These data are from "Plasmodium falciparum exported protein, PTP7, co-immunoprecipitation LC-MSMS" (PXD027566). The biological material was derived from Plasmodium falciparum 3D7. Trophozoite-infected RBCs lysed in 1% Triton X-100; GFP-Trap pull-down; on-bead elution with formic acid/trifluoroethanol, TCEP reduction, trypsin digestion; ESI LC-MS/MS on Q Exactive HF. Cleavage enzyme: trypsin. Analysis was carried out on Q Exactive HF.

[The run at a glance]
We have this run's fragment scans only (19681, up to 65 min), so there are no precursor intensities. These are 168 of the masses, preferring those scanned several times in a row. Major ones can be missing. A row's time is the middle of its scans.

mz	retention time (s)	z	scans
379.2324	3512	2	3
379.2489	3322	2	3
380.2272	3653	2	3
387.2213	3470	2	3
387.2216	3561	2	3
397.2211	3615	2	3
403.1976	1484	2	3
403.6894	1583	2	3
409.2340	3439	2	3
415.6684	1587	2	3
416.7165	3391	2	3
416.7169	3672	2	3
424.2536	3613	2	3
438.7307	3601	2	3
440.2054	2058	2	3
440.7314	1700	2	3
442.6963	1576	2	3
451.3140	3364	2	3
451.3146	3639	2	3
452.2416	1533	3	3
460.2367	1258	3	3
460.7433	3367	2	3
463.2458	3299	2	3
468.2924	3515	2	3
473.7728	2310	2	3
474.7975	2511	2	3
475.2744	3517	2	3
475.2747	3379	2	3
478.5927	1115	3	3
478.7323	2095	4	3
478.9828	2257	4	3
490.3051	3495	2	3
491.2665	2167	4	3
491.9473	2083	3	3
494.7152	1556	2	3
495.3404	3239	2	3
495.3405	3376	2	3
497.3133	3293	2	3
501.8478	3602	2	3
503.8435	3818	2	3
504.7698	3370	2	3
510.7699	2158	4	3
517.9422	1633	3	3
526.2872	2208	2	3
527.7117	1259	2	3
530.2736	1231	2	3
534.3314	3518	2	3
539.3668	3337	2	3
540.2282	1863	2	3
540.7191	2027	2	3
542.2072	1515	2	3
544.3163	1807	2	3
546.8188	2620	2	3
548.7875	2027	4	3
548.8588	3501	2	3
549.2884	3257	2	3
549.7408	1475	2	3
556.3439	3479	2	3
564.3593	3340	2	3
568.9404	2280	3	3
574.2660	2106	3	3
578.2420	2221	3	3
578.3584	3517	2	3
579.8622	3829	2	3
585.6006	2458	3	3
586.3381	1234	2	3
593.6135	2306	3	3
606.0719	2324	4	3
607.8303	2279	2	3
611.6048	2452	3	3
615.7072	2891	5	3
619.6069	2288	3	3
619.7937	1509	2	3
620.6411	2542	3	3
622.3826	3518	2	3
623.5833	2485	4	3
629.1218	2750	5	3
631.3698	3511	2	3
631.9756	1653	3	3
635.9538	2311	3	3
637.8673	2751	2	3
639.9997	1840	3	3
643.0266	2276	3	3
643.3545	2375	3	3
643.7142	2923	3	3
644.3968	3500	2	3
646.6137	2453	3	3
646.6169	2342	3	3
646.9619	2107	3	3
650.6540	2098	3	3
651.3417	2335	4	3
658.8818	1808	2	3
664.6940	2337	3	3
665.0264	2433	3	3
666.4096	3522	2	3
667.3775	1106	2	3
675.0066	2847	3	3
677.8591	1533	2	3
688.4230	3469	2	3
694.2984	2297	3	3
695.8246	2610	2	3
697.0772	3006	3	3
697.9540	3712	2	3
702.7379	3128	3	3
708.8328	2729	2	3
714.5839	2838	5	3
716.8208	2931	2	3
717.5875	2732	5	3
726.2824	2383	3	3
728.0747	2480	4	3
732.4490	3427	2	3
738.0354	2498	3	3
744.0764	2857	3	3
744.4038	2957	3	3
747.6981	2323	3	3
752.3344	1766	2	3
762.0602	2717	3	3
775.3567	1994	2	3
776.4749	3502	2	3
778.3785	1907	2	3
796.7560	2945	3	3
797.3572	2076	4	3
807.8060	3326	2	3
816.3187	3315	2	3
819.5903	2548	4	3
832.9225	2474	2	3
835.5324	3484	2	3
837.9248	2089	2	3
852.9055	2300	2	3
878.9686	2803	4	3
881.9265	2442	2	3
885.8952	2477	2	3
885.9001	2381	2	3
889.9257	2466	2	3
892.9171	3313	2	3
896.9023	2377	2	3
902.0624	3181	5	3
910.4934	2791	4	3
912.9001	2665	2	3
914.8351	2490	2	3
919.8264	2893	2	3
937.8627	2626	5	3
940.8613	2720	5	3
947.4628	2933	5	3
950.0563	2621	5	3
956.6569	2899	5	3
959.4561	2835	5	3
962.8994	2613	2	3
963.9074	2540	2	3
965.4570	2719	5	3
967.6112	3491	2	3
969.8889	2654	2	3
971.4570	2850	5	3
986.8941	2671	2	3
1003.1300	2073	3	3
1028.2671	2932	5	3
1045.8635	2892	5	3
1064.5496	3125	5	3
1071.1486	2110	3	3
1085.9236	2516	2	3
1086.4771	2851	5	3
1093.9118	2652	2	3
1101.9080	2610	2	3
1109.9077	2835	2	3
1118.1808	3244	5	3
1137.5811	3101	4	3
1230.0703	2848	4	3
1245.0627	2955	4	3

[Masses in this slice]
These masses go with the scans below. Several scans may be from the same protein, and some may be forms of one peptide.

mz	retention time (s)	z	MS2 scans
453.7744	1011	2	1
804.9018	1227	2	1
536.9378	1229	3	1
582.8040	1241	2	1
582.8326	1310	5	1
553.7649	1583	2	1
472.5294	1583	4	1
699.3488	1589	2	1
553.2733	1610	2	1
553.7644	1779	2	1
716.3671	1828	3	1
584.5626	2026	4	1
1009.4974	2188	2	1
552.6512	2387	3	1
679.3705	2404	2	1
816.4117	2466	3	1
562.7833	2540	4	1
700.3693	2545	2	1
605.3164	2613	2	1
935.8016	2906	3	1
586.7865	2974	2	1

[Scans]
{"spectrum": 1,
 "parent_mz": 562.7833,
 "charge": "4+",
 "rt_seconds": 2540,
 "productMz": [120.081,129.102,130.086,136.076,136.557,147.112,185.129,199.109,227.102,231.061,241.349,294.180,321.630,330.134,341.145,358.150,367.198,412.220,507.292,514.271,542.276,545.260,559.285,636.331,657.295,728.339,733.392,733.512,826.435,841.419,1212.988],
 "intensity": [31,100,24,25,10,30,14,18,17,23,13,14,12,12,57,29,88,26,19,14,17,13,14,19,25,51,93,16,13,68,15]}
Best match: YGHALDALKEATMNPENVFK, 99%
Source protein: Eukaryotic translation initiation factor 2 subunit 1 (eIF2alpha, Q8IBH7)
Peak identities:
| m/z | ion |
|---|---|
| 147.112 | y1 |
| 294.180 | y2 |
| 507.292 | y4 |
| 636.331 | y5 |
| 733.392 | y6 |
| 367.198 | y6++ |
| 358.150 | b3 |
| 542.276 | b5 |
| 657.295 | b6 |
| 728.339 | b7 |
| 841.419 | b8 |
| 129.102 | y1-H2O |
| 130.086 | y1-NH3 |
| 185.129 | AL internal |
| 199.109 | PE-CO internal |
| 227.102 | PE internal |
| 341.145 | NPE internal |
| 120.081 | F immonium |
| 136.076 | Y immonium |

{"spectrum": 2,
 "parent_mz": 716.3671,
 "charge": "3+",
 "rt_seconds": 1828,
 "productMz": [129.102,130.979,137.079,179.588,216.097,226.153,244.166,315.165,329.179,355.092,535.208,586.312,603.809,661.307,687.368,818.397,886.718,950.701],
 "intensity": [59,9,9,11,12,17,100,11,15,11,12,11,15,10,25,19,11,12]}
Best match: KEVQTATQQSNLMTNLDPK as its M+1 isotope, 90%
Source protein: EMP1-trafficking protein (PF3D7_1302000, Q8IEI6)
Peak identities:
| m/z | ion |
|---|---|
| 244.166 | y2 |
| 687.368 | y6 |
| 818.397 | y7 |
| 586.312 | b5 |
| 329.179 | b6++ |
| 129.102 | y1-H2O |
| 226.153 | y2-H2O |
| 216.097 | QS internal |
| 315.165 | SNL internal |

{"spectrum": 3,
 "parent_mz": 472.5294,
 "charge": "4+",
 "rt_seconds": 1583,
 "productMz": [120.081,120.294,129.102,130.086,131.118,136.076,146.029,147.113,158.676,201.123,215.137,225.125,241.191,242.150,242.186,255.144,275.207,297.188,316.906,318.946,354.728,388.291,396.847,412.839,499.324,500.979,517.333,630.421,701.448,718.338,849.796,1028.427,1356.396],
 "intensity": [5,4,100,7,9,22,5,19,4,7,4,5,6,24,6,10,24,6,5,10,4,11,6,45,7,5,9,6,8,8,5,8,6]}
Best match: LQKPAKYEEVALEIKK, 90%
Source protein: Glyceraldehyde-3-phosphate dehydrogenase (PF3D7_1462800, Q8IKK7)
Peak identities:
| m/z | ion |
|---|---|
| 147.113 | y1 |
| 275.207 | y2 |
| 388.291 | y3 |
| 517.333 | y4 |
| 630.421 | y5 |
| 701.448 | y6 |
| 242.150 | b2 |
| 129.102 | y1-H2O |
| 130.086 | y1-NH3 |
| 499.324 | y4-H2O |
| 225.125 | b2-NH3 |
| 718.338 | PAKYEE internal |
| 136.076 | Y immonium |

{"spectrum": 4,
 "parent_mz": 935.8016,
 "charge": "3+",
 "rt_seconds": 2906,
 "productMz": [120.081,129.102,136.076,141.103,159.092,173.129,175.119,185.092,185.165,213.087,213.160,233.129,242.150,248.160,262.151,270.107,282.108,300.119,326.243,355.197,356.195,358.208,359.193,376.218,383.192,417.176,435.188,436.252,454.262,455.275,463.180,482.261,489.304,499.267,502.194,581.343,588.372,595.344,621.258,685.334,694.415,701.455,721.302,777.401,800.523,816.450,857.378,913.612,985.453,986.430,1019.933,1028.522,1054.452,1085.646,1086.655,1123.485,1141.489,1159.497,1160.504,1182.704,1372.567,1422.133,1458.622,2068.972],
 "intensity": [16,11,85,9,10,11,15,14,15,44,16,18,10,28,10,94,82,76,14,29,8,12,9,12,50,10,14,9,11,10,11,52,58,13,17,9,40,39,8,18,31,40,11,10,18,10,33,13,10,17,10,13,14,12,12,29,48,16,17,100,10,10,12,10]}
Best match: ITFHGEGDQSSPDSYPGDLVLVLQTK as its M+2 isotope, 99%
Source protein: Heat shock protein 40, type II (PF3D7_0113700, Q8I2E1)
Peak identities:
| m/z | ion |
|---|---|
| 248.160 | y2 |
| 376.218 | y3 |
| 489.304 | y4 |
| 588.372 | y5 |
| 701.455 | y6 |
| 800.523 | y7 |
| 913.612 | y8 |
| 1085.646 | y10 |
| 1182.704 | y11 |
| 499.267 | b4 |
| 685.334 | b6 |
| 857.378 | b8 |
| 985.453 | b9 |
| 1159.497 | b11 |
| 1458.622 | b14 |
| 129.102 | y1-H2O |
| 358.208 | y3-H2O |
| 359.193 | y3-NH3 |
| 1054.452 | b10-H2O |
| 1141.489 | b11-H2O |
| 721.302 | b14-NH3++ |
| 185.092 | SP internal |
| 185.165 | LV-CO internal |
| 213.087 | PD internal |
| 213.160 | LV internal |
| 242.150 | LQ internal |
| 270.107 | PGD internal |
| 282.108 | SPD-H2O internal |
| 300.119 | SPD internal |
| 326.243 | LVL internal |
| 383.192 | PGDL internal |
| 463.180 | PDSY internal |
| 482.261 | PGDLV internal |
| 595.344 | PGDLVL internal |
| 120.081 | F immonium |
| 136.076 | Y immonium |
| 1086.655 | y10 isotope |
| 1160.504 | b11 isotope |

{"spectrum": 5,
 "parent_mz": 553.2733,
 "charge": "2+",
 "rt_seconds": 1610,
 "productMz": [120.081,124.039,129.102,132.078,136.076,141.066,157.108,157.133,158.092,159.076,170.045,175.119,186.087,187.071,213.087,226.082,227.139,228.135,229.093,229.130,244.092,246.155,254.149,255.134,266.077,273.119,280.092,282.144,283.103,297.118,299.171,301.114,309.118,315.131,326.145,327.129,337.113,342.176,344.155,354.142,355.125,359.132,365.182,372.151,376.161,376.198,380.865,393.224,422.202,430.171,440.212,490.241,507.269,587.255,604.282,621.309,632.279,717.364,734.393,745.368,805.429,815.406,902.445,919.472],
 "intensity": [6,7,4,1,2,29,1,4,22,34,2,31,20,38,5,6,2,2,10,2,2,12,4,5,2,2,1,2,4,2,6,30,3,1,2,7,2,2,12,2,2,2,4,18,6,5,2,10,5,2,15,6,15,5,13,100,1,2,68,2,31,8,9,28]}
Best match: GENAINNFAR, 99%
Source protein: 40S ribosomal protein S19 (PF3D7_0422400, Q8IFP2)
Peak identities:
| m/z | ion |
|---|---|
| 175.119 | y1 |
| 246.155 | y2 |
| 393.224 | y3 |
| 507.269 | y4 |
| 621.309 | y5 |
| 734.393 | y6 |
| 805.429 | y7 |
| 919.472 | y8 |
| 187.071 | b2 |
| 301.114 | b3 |
| 372.151 | b4 |
| 157.108 | y1-H2O |
| 158.092 | y1-NH3 |
| 229.130 | y2-NH3 |
| 376.198 | y3-NH3 |
| 490.241 | y4-NH3 |
| 604.282 | y5-NH3 |
| 717.364 | y6-NH3 |
| 902.445 | y8-NH3 |
| 283.103 | b3-H2O |
| 354.142 | b4-H2O |
| 355.125 | b4-NH3 |
| 159.076 | a2 |
| 273.119 | a3 |
| 344.155 | a4 |
| 186.087 | NA internal |
| 226.082 | EN-H2O internal |
| 228.135 | IN internal |
| 229.093 | NN internal |
| 244.092 | EN internal |
| 297.118 | ENA-H2O internal |
| 299.171 | NAI internal |
| 315.131 | ENA internal |
| 342.176 | INN internal |
| 376.161 | NNF internal |
| 120.081 | F immonium |

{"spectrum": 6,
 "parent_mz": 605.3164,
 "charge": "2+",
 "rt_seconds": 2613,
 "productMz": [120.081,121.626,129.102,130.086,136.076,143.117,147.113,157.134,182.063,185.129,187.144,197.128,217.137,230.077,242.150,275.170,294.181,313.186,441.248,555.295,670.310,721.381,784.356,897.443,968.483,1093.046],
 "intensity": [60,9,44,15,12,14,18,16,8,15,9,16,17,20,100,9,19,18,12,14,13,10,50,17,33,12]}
Best match: AGLALNDNFFK, 99%
Source protein: Glyceraldehyde-3-phosphate dehydrogenase (PF3D7_1462800, Q8IKK7)
Peak identities:
| m/z | ion |
|---|---|
| 147.113 | y1 |
| 294.181 | y2 |
| 441.248 | y3 |
| 555.295 | y4 |
| 784.356 | y6 |
| 897.443 | y7 |
| 968.483 | y8 |
| 242.150 | b3 |
| 313.186 | b4 |
| 129.102 | y1-H2O |
| 130.086 | y1-NH3 |
| 157.134 | LA-CO internal |
| 185.129 | LA internal |
| 230.077 | ND internal |
| 120.081 | F immonium |

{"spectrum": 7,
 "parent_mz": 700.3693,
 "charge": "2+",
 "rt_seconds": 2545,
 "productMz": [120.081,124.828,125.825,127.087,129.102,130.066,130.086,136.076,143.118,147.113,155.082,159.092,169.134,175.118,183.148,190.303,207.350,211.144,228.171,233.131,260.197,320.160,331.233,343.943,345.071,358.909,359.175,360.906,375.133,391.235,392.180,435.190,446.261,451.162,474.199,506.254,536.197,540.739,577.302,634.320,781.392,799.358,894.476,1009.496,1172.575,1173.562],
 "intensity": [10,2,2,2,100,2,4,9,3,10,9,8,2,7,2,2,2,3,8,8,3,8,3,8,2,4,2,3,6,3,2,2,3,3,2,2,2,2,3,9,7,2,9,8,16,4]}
Best match: VKYDLFGMDALK, 99%
Source protein: Heat shock protein 40, type II (PF3D7_0113700, Q8I2E1)
Peak identities:
| m/z | ion |
|---|---|
| 147.113 | y1 |
| 260.197 | y2 |
| 331.233 | y3 |
| 446.261 | y4 |
| 577.302 | y5 |
| 634.320 | y6 |
| 781.392 | y7 |
| 894.476 | y8 |
| 1009.496 | y9 |
| 1172.575 | y10 |
| 228.171 | b2 |
| 391.235 | b3 |
| 506.254 | b4 |
| 129.102 | y1-H2O |
| 130.086 | y1-NH3 |
| 211.144 | b2-NH3 |
| 375.133 | GMDA internal |
| 392.180 | YDL internal |
| 451.162 | FGMD internal |
| 120.081 | F immonium |
| 136.076 | Y immonium |

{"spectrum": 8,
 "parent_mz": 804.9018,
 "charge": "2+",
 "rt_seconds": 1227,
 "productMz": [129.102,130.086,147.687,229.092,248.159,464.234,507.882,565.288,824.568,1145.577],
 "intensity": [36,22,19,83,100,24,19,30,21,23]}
Best match: NNVHHDTILTTDTK, 90%
Source protein: Aspartyl aminopeptidase (M18AAP, Q8I2J3)
Peak identities:
| m/z | ion |
|---|---|
| 248.159 | y2 |
| 464.234 | y4 |
| 565.288 | y5 |
| 229.092 | b2 |
| 1145.577 | b10 |
| 129.102 | y1-H2O |
| 130.086 | y1-NH3 |

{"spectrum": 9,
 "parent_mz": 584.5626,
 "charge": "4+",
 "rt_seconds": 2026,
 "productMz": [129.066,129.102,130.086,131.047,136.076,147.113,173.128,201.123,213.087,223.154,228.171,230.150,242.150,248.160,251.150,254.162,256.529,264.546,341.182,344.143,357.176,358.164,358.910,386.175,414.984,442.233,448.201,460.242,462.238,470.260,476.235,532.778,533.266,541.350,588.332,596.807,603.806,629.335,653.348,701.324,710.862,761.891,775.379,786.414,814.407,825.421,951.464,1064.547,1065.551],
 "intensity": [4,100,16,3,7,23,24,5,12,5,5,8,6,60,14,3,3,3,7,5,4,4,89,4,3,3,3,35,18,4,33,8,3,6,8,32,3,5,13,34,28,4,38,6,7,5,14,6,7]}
Best match: SLDNRDIHIQIDEVVKPDTK, 99%
Source protein: Heat shock protein 40, type II (PF3D7_0113700, Q8I2E1)
Peak identities:
| m/z | ion |
|---|---|
| 147.113 | y1 |
| 248.160 | y2 |
| 460.242 | y4 |
| 588.332 | y5 |
| 201.123 | b2 |
| 701.324 | b6 |
| 814.407 | b7 |
| 951.464 | b8 |
| 476.235 | b8++ |
| 1064.547 | b9 |
| 532.778 | b9++ |
| 596.807 | b10++ |
| 653.348 | b11++ |
| 710.862 | b12++ |
| 775.379 | b13++ |
| 129.102 | y1-H2O |
| 130.086 | y1-NH3 |
| 230.150 | y2-H2O |
| 442.233 | y4-H2O |
| 173.128 | a2 |
| 786.414 | a7 |
| 213.087 | PD internal |
| 223.154 | IH-CO internal |
| 228.171 | VK internal |
| 242.150 | IQ internal |
| 251.150 | IH internal |
| 341.182 | KPD internal |
| 344.143 | DEV internal |
| 357.176 | QID internal |
| 470.260 | IQID internal |
| 1065.551 | b9 isotope |

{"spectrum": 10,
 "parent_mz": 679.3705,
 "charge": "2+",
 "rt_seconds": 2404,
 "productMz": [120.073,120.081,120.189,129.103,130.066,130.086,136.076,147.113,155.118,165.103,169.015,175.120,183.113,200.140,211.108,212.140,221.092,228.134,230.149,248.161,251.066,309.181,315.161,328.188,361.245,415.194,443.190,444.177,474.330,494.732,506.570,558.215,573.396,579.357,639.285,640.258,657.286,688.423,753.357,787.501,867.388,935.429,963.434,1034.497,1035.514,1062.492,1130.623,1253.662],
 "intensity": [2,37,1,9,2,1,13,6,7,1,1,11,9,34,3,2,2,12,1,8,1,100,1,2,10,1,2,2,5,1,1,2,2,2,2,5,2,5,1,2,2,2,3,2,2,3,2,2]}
Best match: NLNDNVDVILTK, 99%
Source protein: ER membrane protein complex subunit 2 (PF3D7_1410000, Q8ILZ5)
Peak identities:
| m/z | ion |
|---|---|
| 147.113 | y1 |
| 248.161 | y2 |
| 361.245 | y3 |
| 474.330 | y4 |
| 573.396 | y5 |
| 688.423 | y6 |
| 787.501 | y7 |
| 1130.623 | y10 |
| 228.134 | b2 |
| 129.103 | y1-H2O |
| 130.086 | y1-NH3 |
| 230.149 | y2-H2O |
| 211.108 | b2-NH3 |
| 867.388 | b8-NH3 |
| 200.140 | a2 |
| 328.188 | DVI internal |
| 443.190 | NDNV internal |

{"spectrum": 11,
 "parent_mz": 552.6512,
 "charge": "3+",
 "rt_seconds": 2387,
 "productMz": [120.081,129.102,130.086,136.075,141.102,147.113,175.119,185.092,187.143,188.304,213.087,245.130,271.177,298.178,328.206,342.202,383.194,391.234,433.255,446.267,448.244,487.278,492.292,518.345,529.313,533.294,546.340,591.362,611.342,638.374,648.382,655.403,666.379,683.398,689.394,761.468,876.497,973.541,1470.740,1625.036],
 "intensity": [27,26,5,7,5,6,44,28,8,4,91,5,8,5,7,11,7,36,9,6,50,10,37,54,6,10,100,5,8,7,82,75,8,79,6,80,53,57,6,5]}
Best match: RLYLHPDIGVGFLR, 99%
Source protein: 40S ribosomal protein S19 (PF3D7_0422400, Q8IFP2)
Peak identities:
| m/z | ion |
|---|---|
| 175.119 | y1 |
| 492.292 | y4 |
| 591.362 | y5 |
| 648.382 | y6 |
| 761.468 | y7 |
| 876.497 | y8 |
| 973.541 | y9 |
| 487.278 | y9++ |
| 433.255 | b3 |
| 546.340 | b4 |
| 683.398 | b5 |
| 342.202 | b5++ |
| 448.244 | b7++ |
| 533.294 | b9++ |
| 611.342 | b11++ |
| 271.177 | y2-NH3 |
| 529.313 | b4-NH3 |
| 666.379 | b5-NH3 |
| 518.345 | a4 |
| 655.403 | a5 |
| 185.092 | PD-CO internal |
| 213.087 | PD internal |
| 383.194 | PDIG internal |
| 120.081 | F immonium |
| 136.075 | Y immonium |

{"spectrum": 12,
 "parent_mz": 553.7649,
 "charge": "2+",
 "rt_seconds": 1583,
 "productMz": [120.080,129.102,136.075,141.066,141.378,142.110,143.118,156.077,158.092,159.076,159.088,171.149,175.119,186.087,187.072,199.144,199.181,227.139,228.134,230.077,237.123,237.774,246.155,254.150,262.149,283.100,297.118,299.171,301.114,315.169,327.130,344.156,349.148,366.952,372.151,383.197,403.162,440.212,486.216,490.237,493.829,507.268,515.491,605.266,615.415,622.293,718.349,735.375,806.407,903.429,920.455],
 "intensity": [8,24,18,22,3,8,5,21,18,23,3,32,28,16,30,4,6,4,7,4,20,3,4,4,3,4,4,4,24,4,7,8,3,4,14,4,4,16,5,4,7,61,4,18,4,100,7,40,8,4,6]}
Compared with scan 5, this peptide measures about 0.98 Da heavier. Recurring here: scan 5's b2, b3, b4, y1, y2 and y4. Moved by the same mass: scan 5's y5 to 622.293, y6 to 735.375, y7 to 806.407, y8 to 920.455.
Best match: GENAIN[Deamidated]NFAR, 98%
Source protein: 40S ribosomal protein S19 (PF3D7_0422400, Q8IFP2)
Peak identities:
| m/z | ion |
|---|---|
| 175.119 | y1 |
| 246.155 | y2 |
| 507.268 | y4 |
| 622.293 | y5 |
| 735.375 | y6 |
| 806.407 | y7 |
| 920.455 | y8 |
| 187.072 | b2 |
| 301.114 | b3 |
| 372.151 | b4 |
| 158.092 | y1-NH3 |
| 490.237 | y4-NH3 |
| 605.266 | y5-NH3 |
| 718.349 | y6-NH3 |
| 903.429 | y8-NH3 |
| 283.100 | b3-H2O |
| 159.076 | a2 |
| 344.156 | a4 |
| 186.087 | NA internal |
| 230.077 | N[Deamidated]N internal |
| 299.171 | NAI internal |
| 120.080 | F immonium |

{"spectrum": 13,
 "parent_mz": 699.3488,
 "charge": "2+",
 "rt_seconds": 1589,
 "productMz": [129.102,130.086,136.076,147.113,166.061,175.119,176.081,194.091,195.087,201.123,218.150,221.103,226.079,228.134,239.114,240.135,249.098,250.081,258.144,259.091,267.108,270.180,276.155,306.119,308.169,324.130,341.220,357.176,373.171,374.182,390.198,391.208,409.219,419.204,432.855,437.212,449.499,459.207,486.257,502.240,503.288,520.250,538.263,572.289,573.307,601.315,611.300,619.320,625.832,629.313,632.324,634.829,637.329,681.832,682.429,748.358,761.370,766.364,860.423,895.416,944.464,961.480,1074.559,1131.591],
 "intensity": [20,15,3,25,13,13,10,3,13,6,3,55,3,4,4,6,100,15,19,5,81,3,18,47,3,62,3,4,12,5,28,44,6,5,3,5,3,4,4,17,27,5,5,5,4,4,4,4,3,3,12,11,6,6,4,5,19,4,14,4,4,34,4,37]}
Best match: EHGITVEELNEK, 99%
Source protein: Eukaryotic translation initiation factor 2 subunit 1 (eIF2alpha, Q8IBH7)
Peak identities:
| m/z | ion |
|---|---|
| 147.113 | y1 |
| 276.155 | y2 |
| 390.198 | y3 |
| 503.288 | y4 |
| 632.324 | y5 |
| 761.370 | y6 |
| 860.423 | y7 |
| 961.480 | y8 |
| 1074.559 | y9 |
| 1131.591 | y10 |
| 634.829 | y11++ |
| 267.108 | b2 |
| 324.130 | b3 |
| 437.212 | b4 |
| 538.263 | b5 |
| 637.329 | b6 |
| 766.364 | b7 |
| 895.416 | b8 |
| 129.102 | y1-H2O |
| 130.086 | y1-NH3 |
| 258.144 | y2-H2O |
| 373.171 | y3-NH3 |
| 486.257 | y4-NH3 |
| 944.464 | y8-NH3 |
| 625.832 | y11-H2O++ |
| 249.098 | b2-H2O |
| 306.119 | b3-H2O |
| 419.204 | b4-H2O |
| 520.250 | b5-H2O |
| 619.320 | b6-H2O |
| 748.358 | b7-H2O |
| 239.114 | a2 |
| 409.219 | a4 |
| 195.087 | HG internal |
| 201.123 | TV internal |
| 228.134 | LN internal |
| 259.091 | EE internal |
| 308.169 | HGI internal |
| 357.176 | ELN internal |
| 459.207 | TVEE internal |

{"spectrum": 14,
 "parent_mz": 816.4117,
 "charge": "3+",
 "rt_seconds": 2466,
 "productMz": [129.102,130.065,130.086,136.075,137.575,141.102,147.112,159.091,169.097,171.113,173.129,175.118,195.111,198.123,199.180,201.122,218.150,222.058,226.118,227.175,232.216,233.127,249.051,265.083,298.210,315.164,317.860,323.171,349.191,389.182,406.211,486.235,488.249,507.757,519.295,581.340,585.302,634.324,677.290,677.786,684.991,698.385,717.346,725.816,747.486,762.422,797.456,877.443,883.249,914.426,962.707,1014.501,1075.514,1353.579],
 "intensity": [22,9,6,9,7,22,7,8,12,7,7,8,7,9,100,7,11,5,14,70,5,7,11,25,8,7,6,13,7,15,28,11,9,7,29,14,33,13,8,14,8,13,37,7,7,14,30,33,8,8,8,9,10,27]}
Best match: LIAPPQYVIVTSC[Trioxidation]HDKDLGMAK, 85%
Source protein: Eukaryotic translation initiation factor 2 subunit 1 (eIF2alpha, Q8IBH7)
Peak identities:
| m/z | ion |
|---|---|
| 147.112 | y1 |
| 218.150 | y2 |
| 349.191 | y3 |
| 406.211 | y4 |
| 519.295 | y5 |
| 634.324 | y6 |
| 762.422 | y7 |
| 877.443 | y8 |
| 1014.501 | y9 |
| 507.757 | y9++ |
| 1353.579 | y12 |
| 677.290 | y12++ |
| 914.426 | y16++ |
| 1075.514 | y19++ |
| 717.346 | y19+++ |
| 227.175 | b2 |
| 298.210 | b3 |
| 129.102 | y1-H2O |
| 130.086 | y1-NH3 |
| 201.122 | y2-NH3 |
| 389.182 | y4-NH3 |
| 199.180 | a2 |
| 141.102 | AP-CO internal |
| 169.097 | AP internal |
| 171.113 | LG internal |
| 195.111 | PP internal |
| 198.123 | PQ-CO internal |
| 226.118 | PQ internal |
| 323.171 | PPQ internal |
| 486.235 | PPQY internal |
| 488.249 | PQYV internal |
| 585.302 | PPQYV internal |
| 698.385 | PPQYVI internal |
| 136.075 | Y immonium |

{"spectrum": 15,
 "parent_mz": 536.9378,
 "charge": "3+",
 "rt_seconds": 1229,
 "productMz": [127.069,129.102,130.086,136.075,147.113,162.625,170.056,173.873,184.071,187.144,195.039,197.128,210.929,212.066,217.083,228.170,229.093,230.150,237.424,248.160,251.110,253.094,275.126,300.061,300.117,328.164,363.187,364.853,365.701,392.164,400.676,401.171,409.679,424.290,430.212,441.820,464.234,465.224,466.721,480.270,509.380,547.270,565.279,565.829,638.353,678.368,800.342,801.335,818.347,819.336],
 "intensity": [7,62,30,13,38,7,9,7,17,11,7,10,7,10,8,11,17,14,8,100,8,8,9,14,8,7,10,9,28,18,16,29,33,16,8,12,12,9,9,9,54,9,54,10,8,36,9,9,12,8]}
The same neutral mass as scan 8, in a different charge state and at about the same time. Shared peaks include that scan's b2, y2, y4 and y5.
Best match: NNVHHDTILTTDTK, 99%
Source protein: Aspartyl aminopeptidase (M18AAP, Q8I2J3)
Peak identities:
| m/z | ion |
|---|---|
| 147.113 | y1 |
| 248.160 | y2 |
| 363.187 | y3 |
| 464.234 | y4 |
| 565.279 | y5 |
| 678.368 | y6 |
| 229.093 | b2 |
| 328.164 | b3 |
| 465.224 | b4 |
| 818.347 | b7 |
| 409.679 | b7++ |
| 129.102 | y1-H2O |
| 130.086 | y1-NH3 |
| 230.150 | y2-H2O |
| 547.270 | y5-H2O |
| 212.066 | b2-NH3 |
| 800.342 | b7-H2O |
| 801.335 | b7-NH3 |
| 400.676 | b7-H2O++ |
| 401.171 | b7-NH3++ |
| 217.083 | DT internal |
| 253.094 | HD internal |
| 275.126 | HH internal |

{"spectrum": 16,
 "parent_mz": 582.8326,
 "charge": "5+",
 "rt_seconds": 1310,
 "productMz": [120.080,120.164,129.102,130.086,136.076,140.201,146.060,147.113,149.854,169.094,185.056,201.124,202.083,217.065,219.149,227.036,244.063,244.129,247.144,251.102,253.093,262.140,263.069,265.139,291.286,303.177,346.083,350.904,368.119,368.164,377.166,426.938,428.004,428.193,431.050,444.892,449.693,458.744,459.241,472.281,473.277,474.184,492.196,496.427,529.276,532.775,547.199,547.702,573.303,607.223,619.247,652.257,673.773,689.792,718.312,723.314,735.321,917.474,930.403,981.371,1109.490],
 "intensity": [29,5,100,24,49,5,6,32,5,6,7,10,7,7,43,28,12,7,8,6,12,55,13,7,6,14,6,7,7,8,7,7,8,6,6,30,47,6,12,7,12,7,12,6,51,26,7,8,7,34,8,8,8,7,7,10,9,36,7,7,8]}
Best match: unassigned

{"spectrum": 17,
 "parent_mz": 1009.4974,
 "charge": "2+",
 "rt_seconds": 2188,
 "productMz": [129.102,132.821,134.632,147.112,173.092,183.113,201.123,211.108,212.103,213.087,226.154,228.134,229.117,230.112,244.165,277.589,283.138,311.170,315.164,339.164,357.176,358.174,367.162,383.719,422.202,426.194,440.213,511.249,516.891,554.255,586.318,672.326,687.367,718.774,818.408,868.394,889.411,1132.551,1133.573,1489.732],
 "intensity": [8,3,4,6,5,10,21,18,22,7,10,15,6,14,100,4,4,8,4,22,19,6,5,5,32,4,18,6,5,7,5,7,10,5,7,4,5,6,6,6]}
Best match: EVQTATQQSNLMTNLDPK, 99%
Source protein: EMP1-trafficking protein (PF3D7_1302000, Q8IEI6)
Peak identities:
| m/z | ion |
|---|---|
| 147.112 | y1 |
| 244.165 | y2 |
| 586.318 | y5 |
| 687.367 | y6 |
| 818.408 | y7 |
| 1132.551 | y10 |
| 1489.732 | y13 |
| 229.117 | b2 |
| 357.176 | b3 |
| 129.102 | y1-H2O |
| 226.154 | y2-H2O |
| 211.108 | b2-H2O |
| 339.164 | b3-H2O |
| 440.213 | b4-H2O |
| 511.249 | b5-H2O |
| 201.123 | a2 |
| 173.092 | TA internal |
| 212.103 | QT-H2O internal |
| 213.087 | DP internal |
| 228.134 | VQ internal |
| 230.112 | QT internal |
| 315.164 | SNL internal |
| 358.174 | TQQ internal |

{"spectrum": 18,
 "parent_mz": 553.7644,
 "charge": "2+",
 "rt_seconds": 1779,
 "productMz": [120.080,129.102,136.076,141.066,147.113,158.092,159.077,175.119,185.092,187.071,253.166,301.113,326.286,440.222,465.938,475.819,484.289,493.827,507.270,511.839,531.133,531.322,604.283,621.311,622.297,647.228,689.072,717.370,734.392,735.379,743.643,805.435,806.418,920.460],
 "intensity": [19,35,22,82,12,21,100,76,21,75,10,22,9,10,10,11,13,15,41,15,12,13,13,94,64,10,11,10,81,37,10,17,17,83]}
The same precursor as scan 12, but 3 min later. Shared peaks include that scan's b2, b3, y1, y4, y5, y6, y7 and y8.
Best match: GENAIN[Deamidated]NFAR, 75% or GEN[Deamidated]AINNFAR, 10%
Too few site-determining ions to place the modification firmly.
Source protein: 40S ribosomal protein S19 (PF3D7_0422400, Q8IFP2)
Peak identities under the best match:
| m/z | ion |
|---|---|
| 175.119 | y1 |
| 507.270 | y4 |
| 622.297 | y5 |
| 735.379 | y6 |
| 806.418 | y7 |
| 920.460 | y8 |
| 187.071 | b2 |
| 301.113 | b3 |
| 158.092 | y1-NH3 |
| 159.077 | a2 |
| 120.080 | F immonium |

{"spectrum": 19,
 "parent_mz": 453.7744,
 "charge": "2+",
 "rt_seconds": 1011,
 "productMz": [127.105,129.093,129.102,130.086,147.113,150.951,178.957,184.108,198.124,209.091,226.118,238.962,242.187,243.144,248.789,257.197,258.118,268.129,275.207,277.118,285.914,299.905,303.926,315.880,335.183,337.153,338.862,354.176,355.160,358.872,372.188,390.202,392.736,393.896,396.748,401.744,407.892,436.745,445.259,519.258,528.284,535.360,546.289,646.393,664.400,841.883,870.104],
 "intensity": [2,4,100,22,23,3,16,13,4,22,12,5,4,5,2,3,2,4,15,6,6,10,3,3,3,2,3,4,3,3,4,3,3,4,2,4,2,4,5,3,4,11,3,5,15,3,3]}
Best match: NKEFLKK, 85%
Peak identities:
| m/z | ion |
|---|---|
| 147.113 | y1 |
| 275.207 | y2 |
| 535.360 | y4 |
| 664.400 | y5 |
| 396.748 | y6++ |
| 243.144 | b2 |
| 372.188 | b3 |
| 519.258 | b4 |
| 129.102 | y1-H2O |
| 130.086 | y1-NH3 |
| 257.197 | y2-H2O |
| 646.393 | y5-H2O |
| 226.118 | b2-NH3 |
| 354.176 | b3-H2O |
| 355.160 | b3-NH3 |
| 445.259 | p-NH3++ |
| 390.202 | EFL internal |

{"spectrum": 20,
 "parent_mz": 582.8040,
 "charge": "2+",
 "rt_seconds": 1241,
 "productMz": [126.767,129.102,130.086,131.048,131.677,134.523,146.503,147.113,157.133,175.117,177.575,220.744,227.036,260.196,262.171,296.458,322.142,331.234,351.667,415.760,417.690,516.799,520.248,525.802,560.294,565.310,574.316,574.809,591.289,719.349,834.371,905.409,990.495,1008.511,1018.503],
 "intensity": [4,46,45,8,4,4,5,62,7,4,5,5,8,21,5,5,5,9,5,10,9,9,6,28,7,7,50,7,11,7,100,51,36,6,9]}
Best match: AREYAQDALK, 99%
Source protein: Aspartyl aminopeptidase (M18AAP, Q8I2J3)
Peak identities:
| m/z | ion |
|---|---|
| 147.113 | y1 |
| 260.196 | y2 |
| 331.234 | y3 |
| 574.316 | y5 |
| 520.248 | b4 |
| 591.289 | b5 |
| 719.349 | b6 |
| 834.371 | b7 |
| 417.690 | b7++ |
| 905.409 | b8 |
| 1018.503 | b9 |
| 129.102 | y1-H2O |
| 130.086 | y1-NH3 |
| 351.667 | b6-NH3++ |
| 990.495 | a9 |

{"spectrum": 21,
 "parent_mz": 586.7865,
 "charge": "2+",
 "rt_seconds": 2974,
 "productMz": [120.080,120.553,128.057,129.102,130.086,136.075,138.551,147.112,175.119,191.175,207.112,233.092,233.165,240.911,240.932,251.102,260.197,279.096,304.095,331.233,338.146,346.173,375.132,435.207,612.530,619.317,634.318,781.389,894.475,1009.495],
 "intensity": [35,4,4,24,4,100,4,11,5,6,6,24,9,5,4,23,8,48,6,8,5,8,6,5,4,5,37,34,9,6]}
Relative to scan 7, the neutral mass is about 227.17 Da lighter. Recurring here: that scan's y1, y2, y3, y6, y7, y8 and y9. Moved by the same mass: scan 7's b4 to 279.096 (b2 here).
Best match: YDLFGMDALK, 99%
Source protein: Heat shock protein 40, type II (PF3D7_0113700, Q8I2E1)
Peak identities:
| m/z | ion |
|---|---|
| 147.112 | y1 |
| 260.197 | y2 |
| 331.233 | y3 |
| 634.318 | y6 |
| 781.389 | y7 |
| 894.475 | y8 |
| 1009.495 | y9 |
| 279.096 | b2 |
| 129.102 | y1-H2O |
| 130.086 | y1-NH3 |
| 251.102 | a2 |
| 304.095 | GMD internal |
| 375.132 | GMDA internal |
| 120.080 | F immonium |
| 136.075 | Y immonium |

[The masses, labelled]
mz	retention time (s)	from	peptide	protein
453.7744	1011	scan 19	NKEFLKK	-
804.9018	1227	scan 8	NNVHHDTILTTDTK	M18AAP
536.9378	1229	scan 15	NNVHHDTILTTDTK	M18AAP
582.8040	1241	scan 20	AREYAQDALK	M18AAP
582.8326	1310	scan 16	unknown	-
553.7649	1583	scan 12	GENAIN[Deamidated]NFAR	40S ribosomal protein S19 (Q8IFP2)
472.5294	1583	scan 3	LQKPAKYEEVALEIKK	Glyceraldehyde-3-phosphate dehydrogenase (Q8IKK7)
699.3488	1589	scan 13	EHGITVEELNEK	eIF2alpha
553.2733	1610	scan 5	GENAINNFAR	40S ribosomal protein S19 (Q8IFP2)
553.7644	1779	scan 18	GENAIN[Deamidated]NFAR (site uncertain)	40S ribosomal protein S19 (Q8IFP2)
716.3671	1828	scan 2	KEVQTATQQSNLMTNLDPK as its M+1 isotope	EMP1-trafficking protein (Q8IEI6)
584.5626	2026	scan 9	SLDNRDIHIQIDEVVKPDTK	Heat shock protein 40, type II (Q8I2E1)
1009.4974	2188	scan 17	EVQTATQQSNLMTNLDPK	EMP1-trafficking protein (Q8IEI6)
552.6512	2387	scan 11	RLYLHPDIGVGFLR	40S ribosomal protein S19 (Q8IFP2)
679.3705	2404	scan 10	NLNDNVDVILTK	ER membrane protein complex subunit 2 (Q8ILZ5)
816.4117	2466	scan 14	LIAPPQYVIVTSC[Trioxidation]HDKDLGMAK	eIF2alpha
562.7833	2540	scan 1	YGHALDALKEATMNPENVFK	eIF2alpha
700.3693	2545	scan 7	VKYDLFGMDALK	Heat shock protein 40, type II (Q8I2E1)
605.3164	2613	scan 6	AGLALNDNFFK	Glyceraldehyde-3-phosphate dehydrogenase (Q8IKK7)
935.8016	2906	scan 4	ITFHGEGDQSSPDSYPGDLVLVLQTK as its M+2 isotope	Heat shock protein 40, type II (Q8I2E1)
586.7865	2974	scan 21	YDLFGMDALK	Heat shock protein 40, type II (Q8I2E1)

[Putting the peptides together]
- Scans 1, 13 and 14: 3 peptides of Eukaryotic translation initiation factor 2 subunit 1 (eIF2alpha, Q8IBH7). These scans cover residues 125-136, 145-164 and 229-250 of its 329 residues.
- Scans 2 and 17: 2 peptides of EMP1-trafficking protein (PF3D7_1302000, Q8IEI6). These scans cover residues 210-228 of its 312 residues.
- Scans 3 and 6: 2 peptides of Glyceraldehyde-3-phosphate dehydrogenase (PF3D7_1462800, Q8IKK7). These scans cover residues 252-267 and 302-312 of its 337 residues.
- Scans 4, 7, 9 and 21: 4 peptides of Heat shock protein 40, type II (PF3D7_0113700, Q8I2E1). These scans cover residues 144-155, 277-302 and 335-354 of its 402 residues.
- Scans 5, 11, 12 and 18: 2 peptides of 40S ribosomal protein S19 (PF3D7_0422400, Q8IFP2). These scans cover residues 86-99 and 151-160 of its 170 residues.
- Scans 8, 15 and 20: 2 peptides of Aspartyl aminopeptidase (M18AAP, Q8I2J3). These scans cover residues 5-14 and 197-210 of its 570 residues.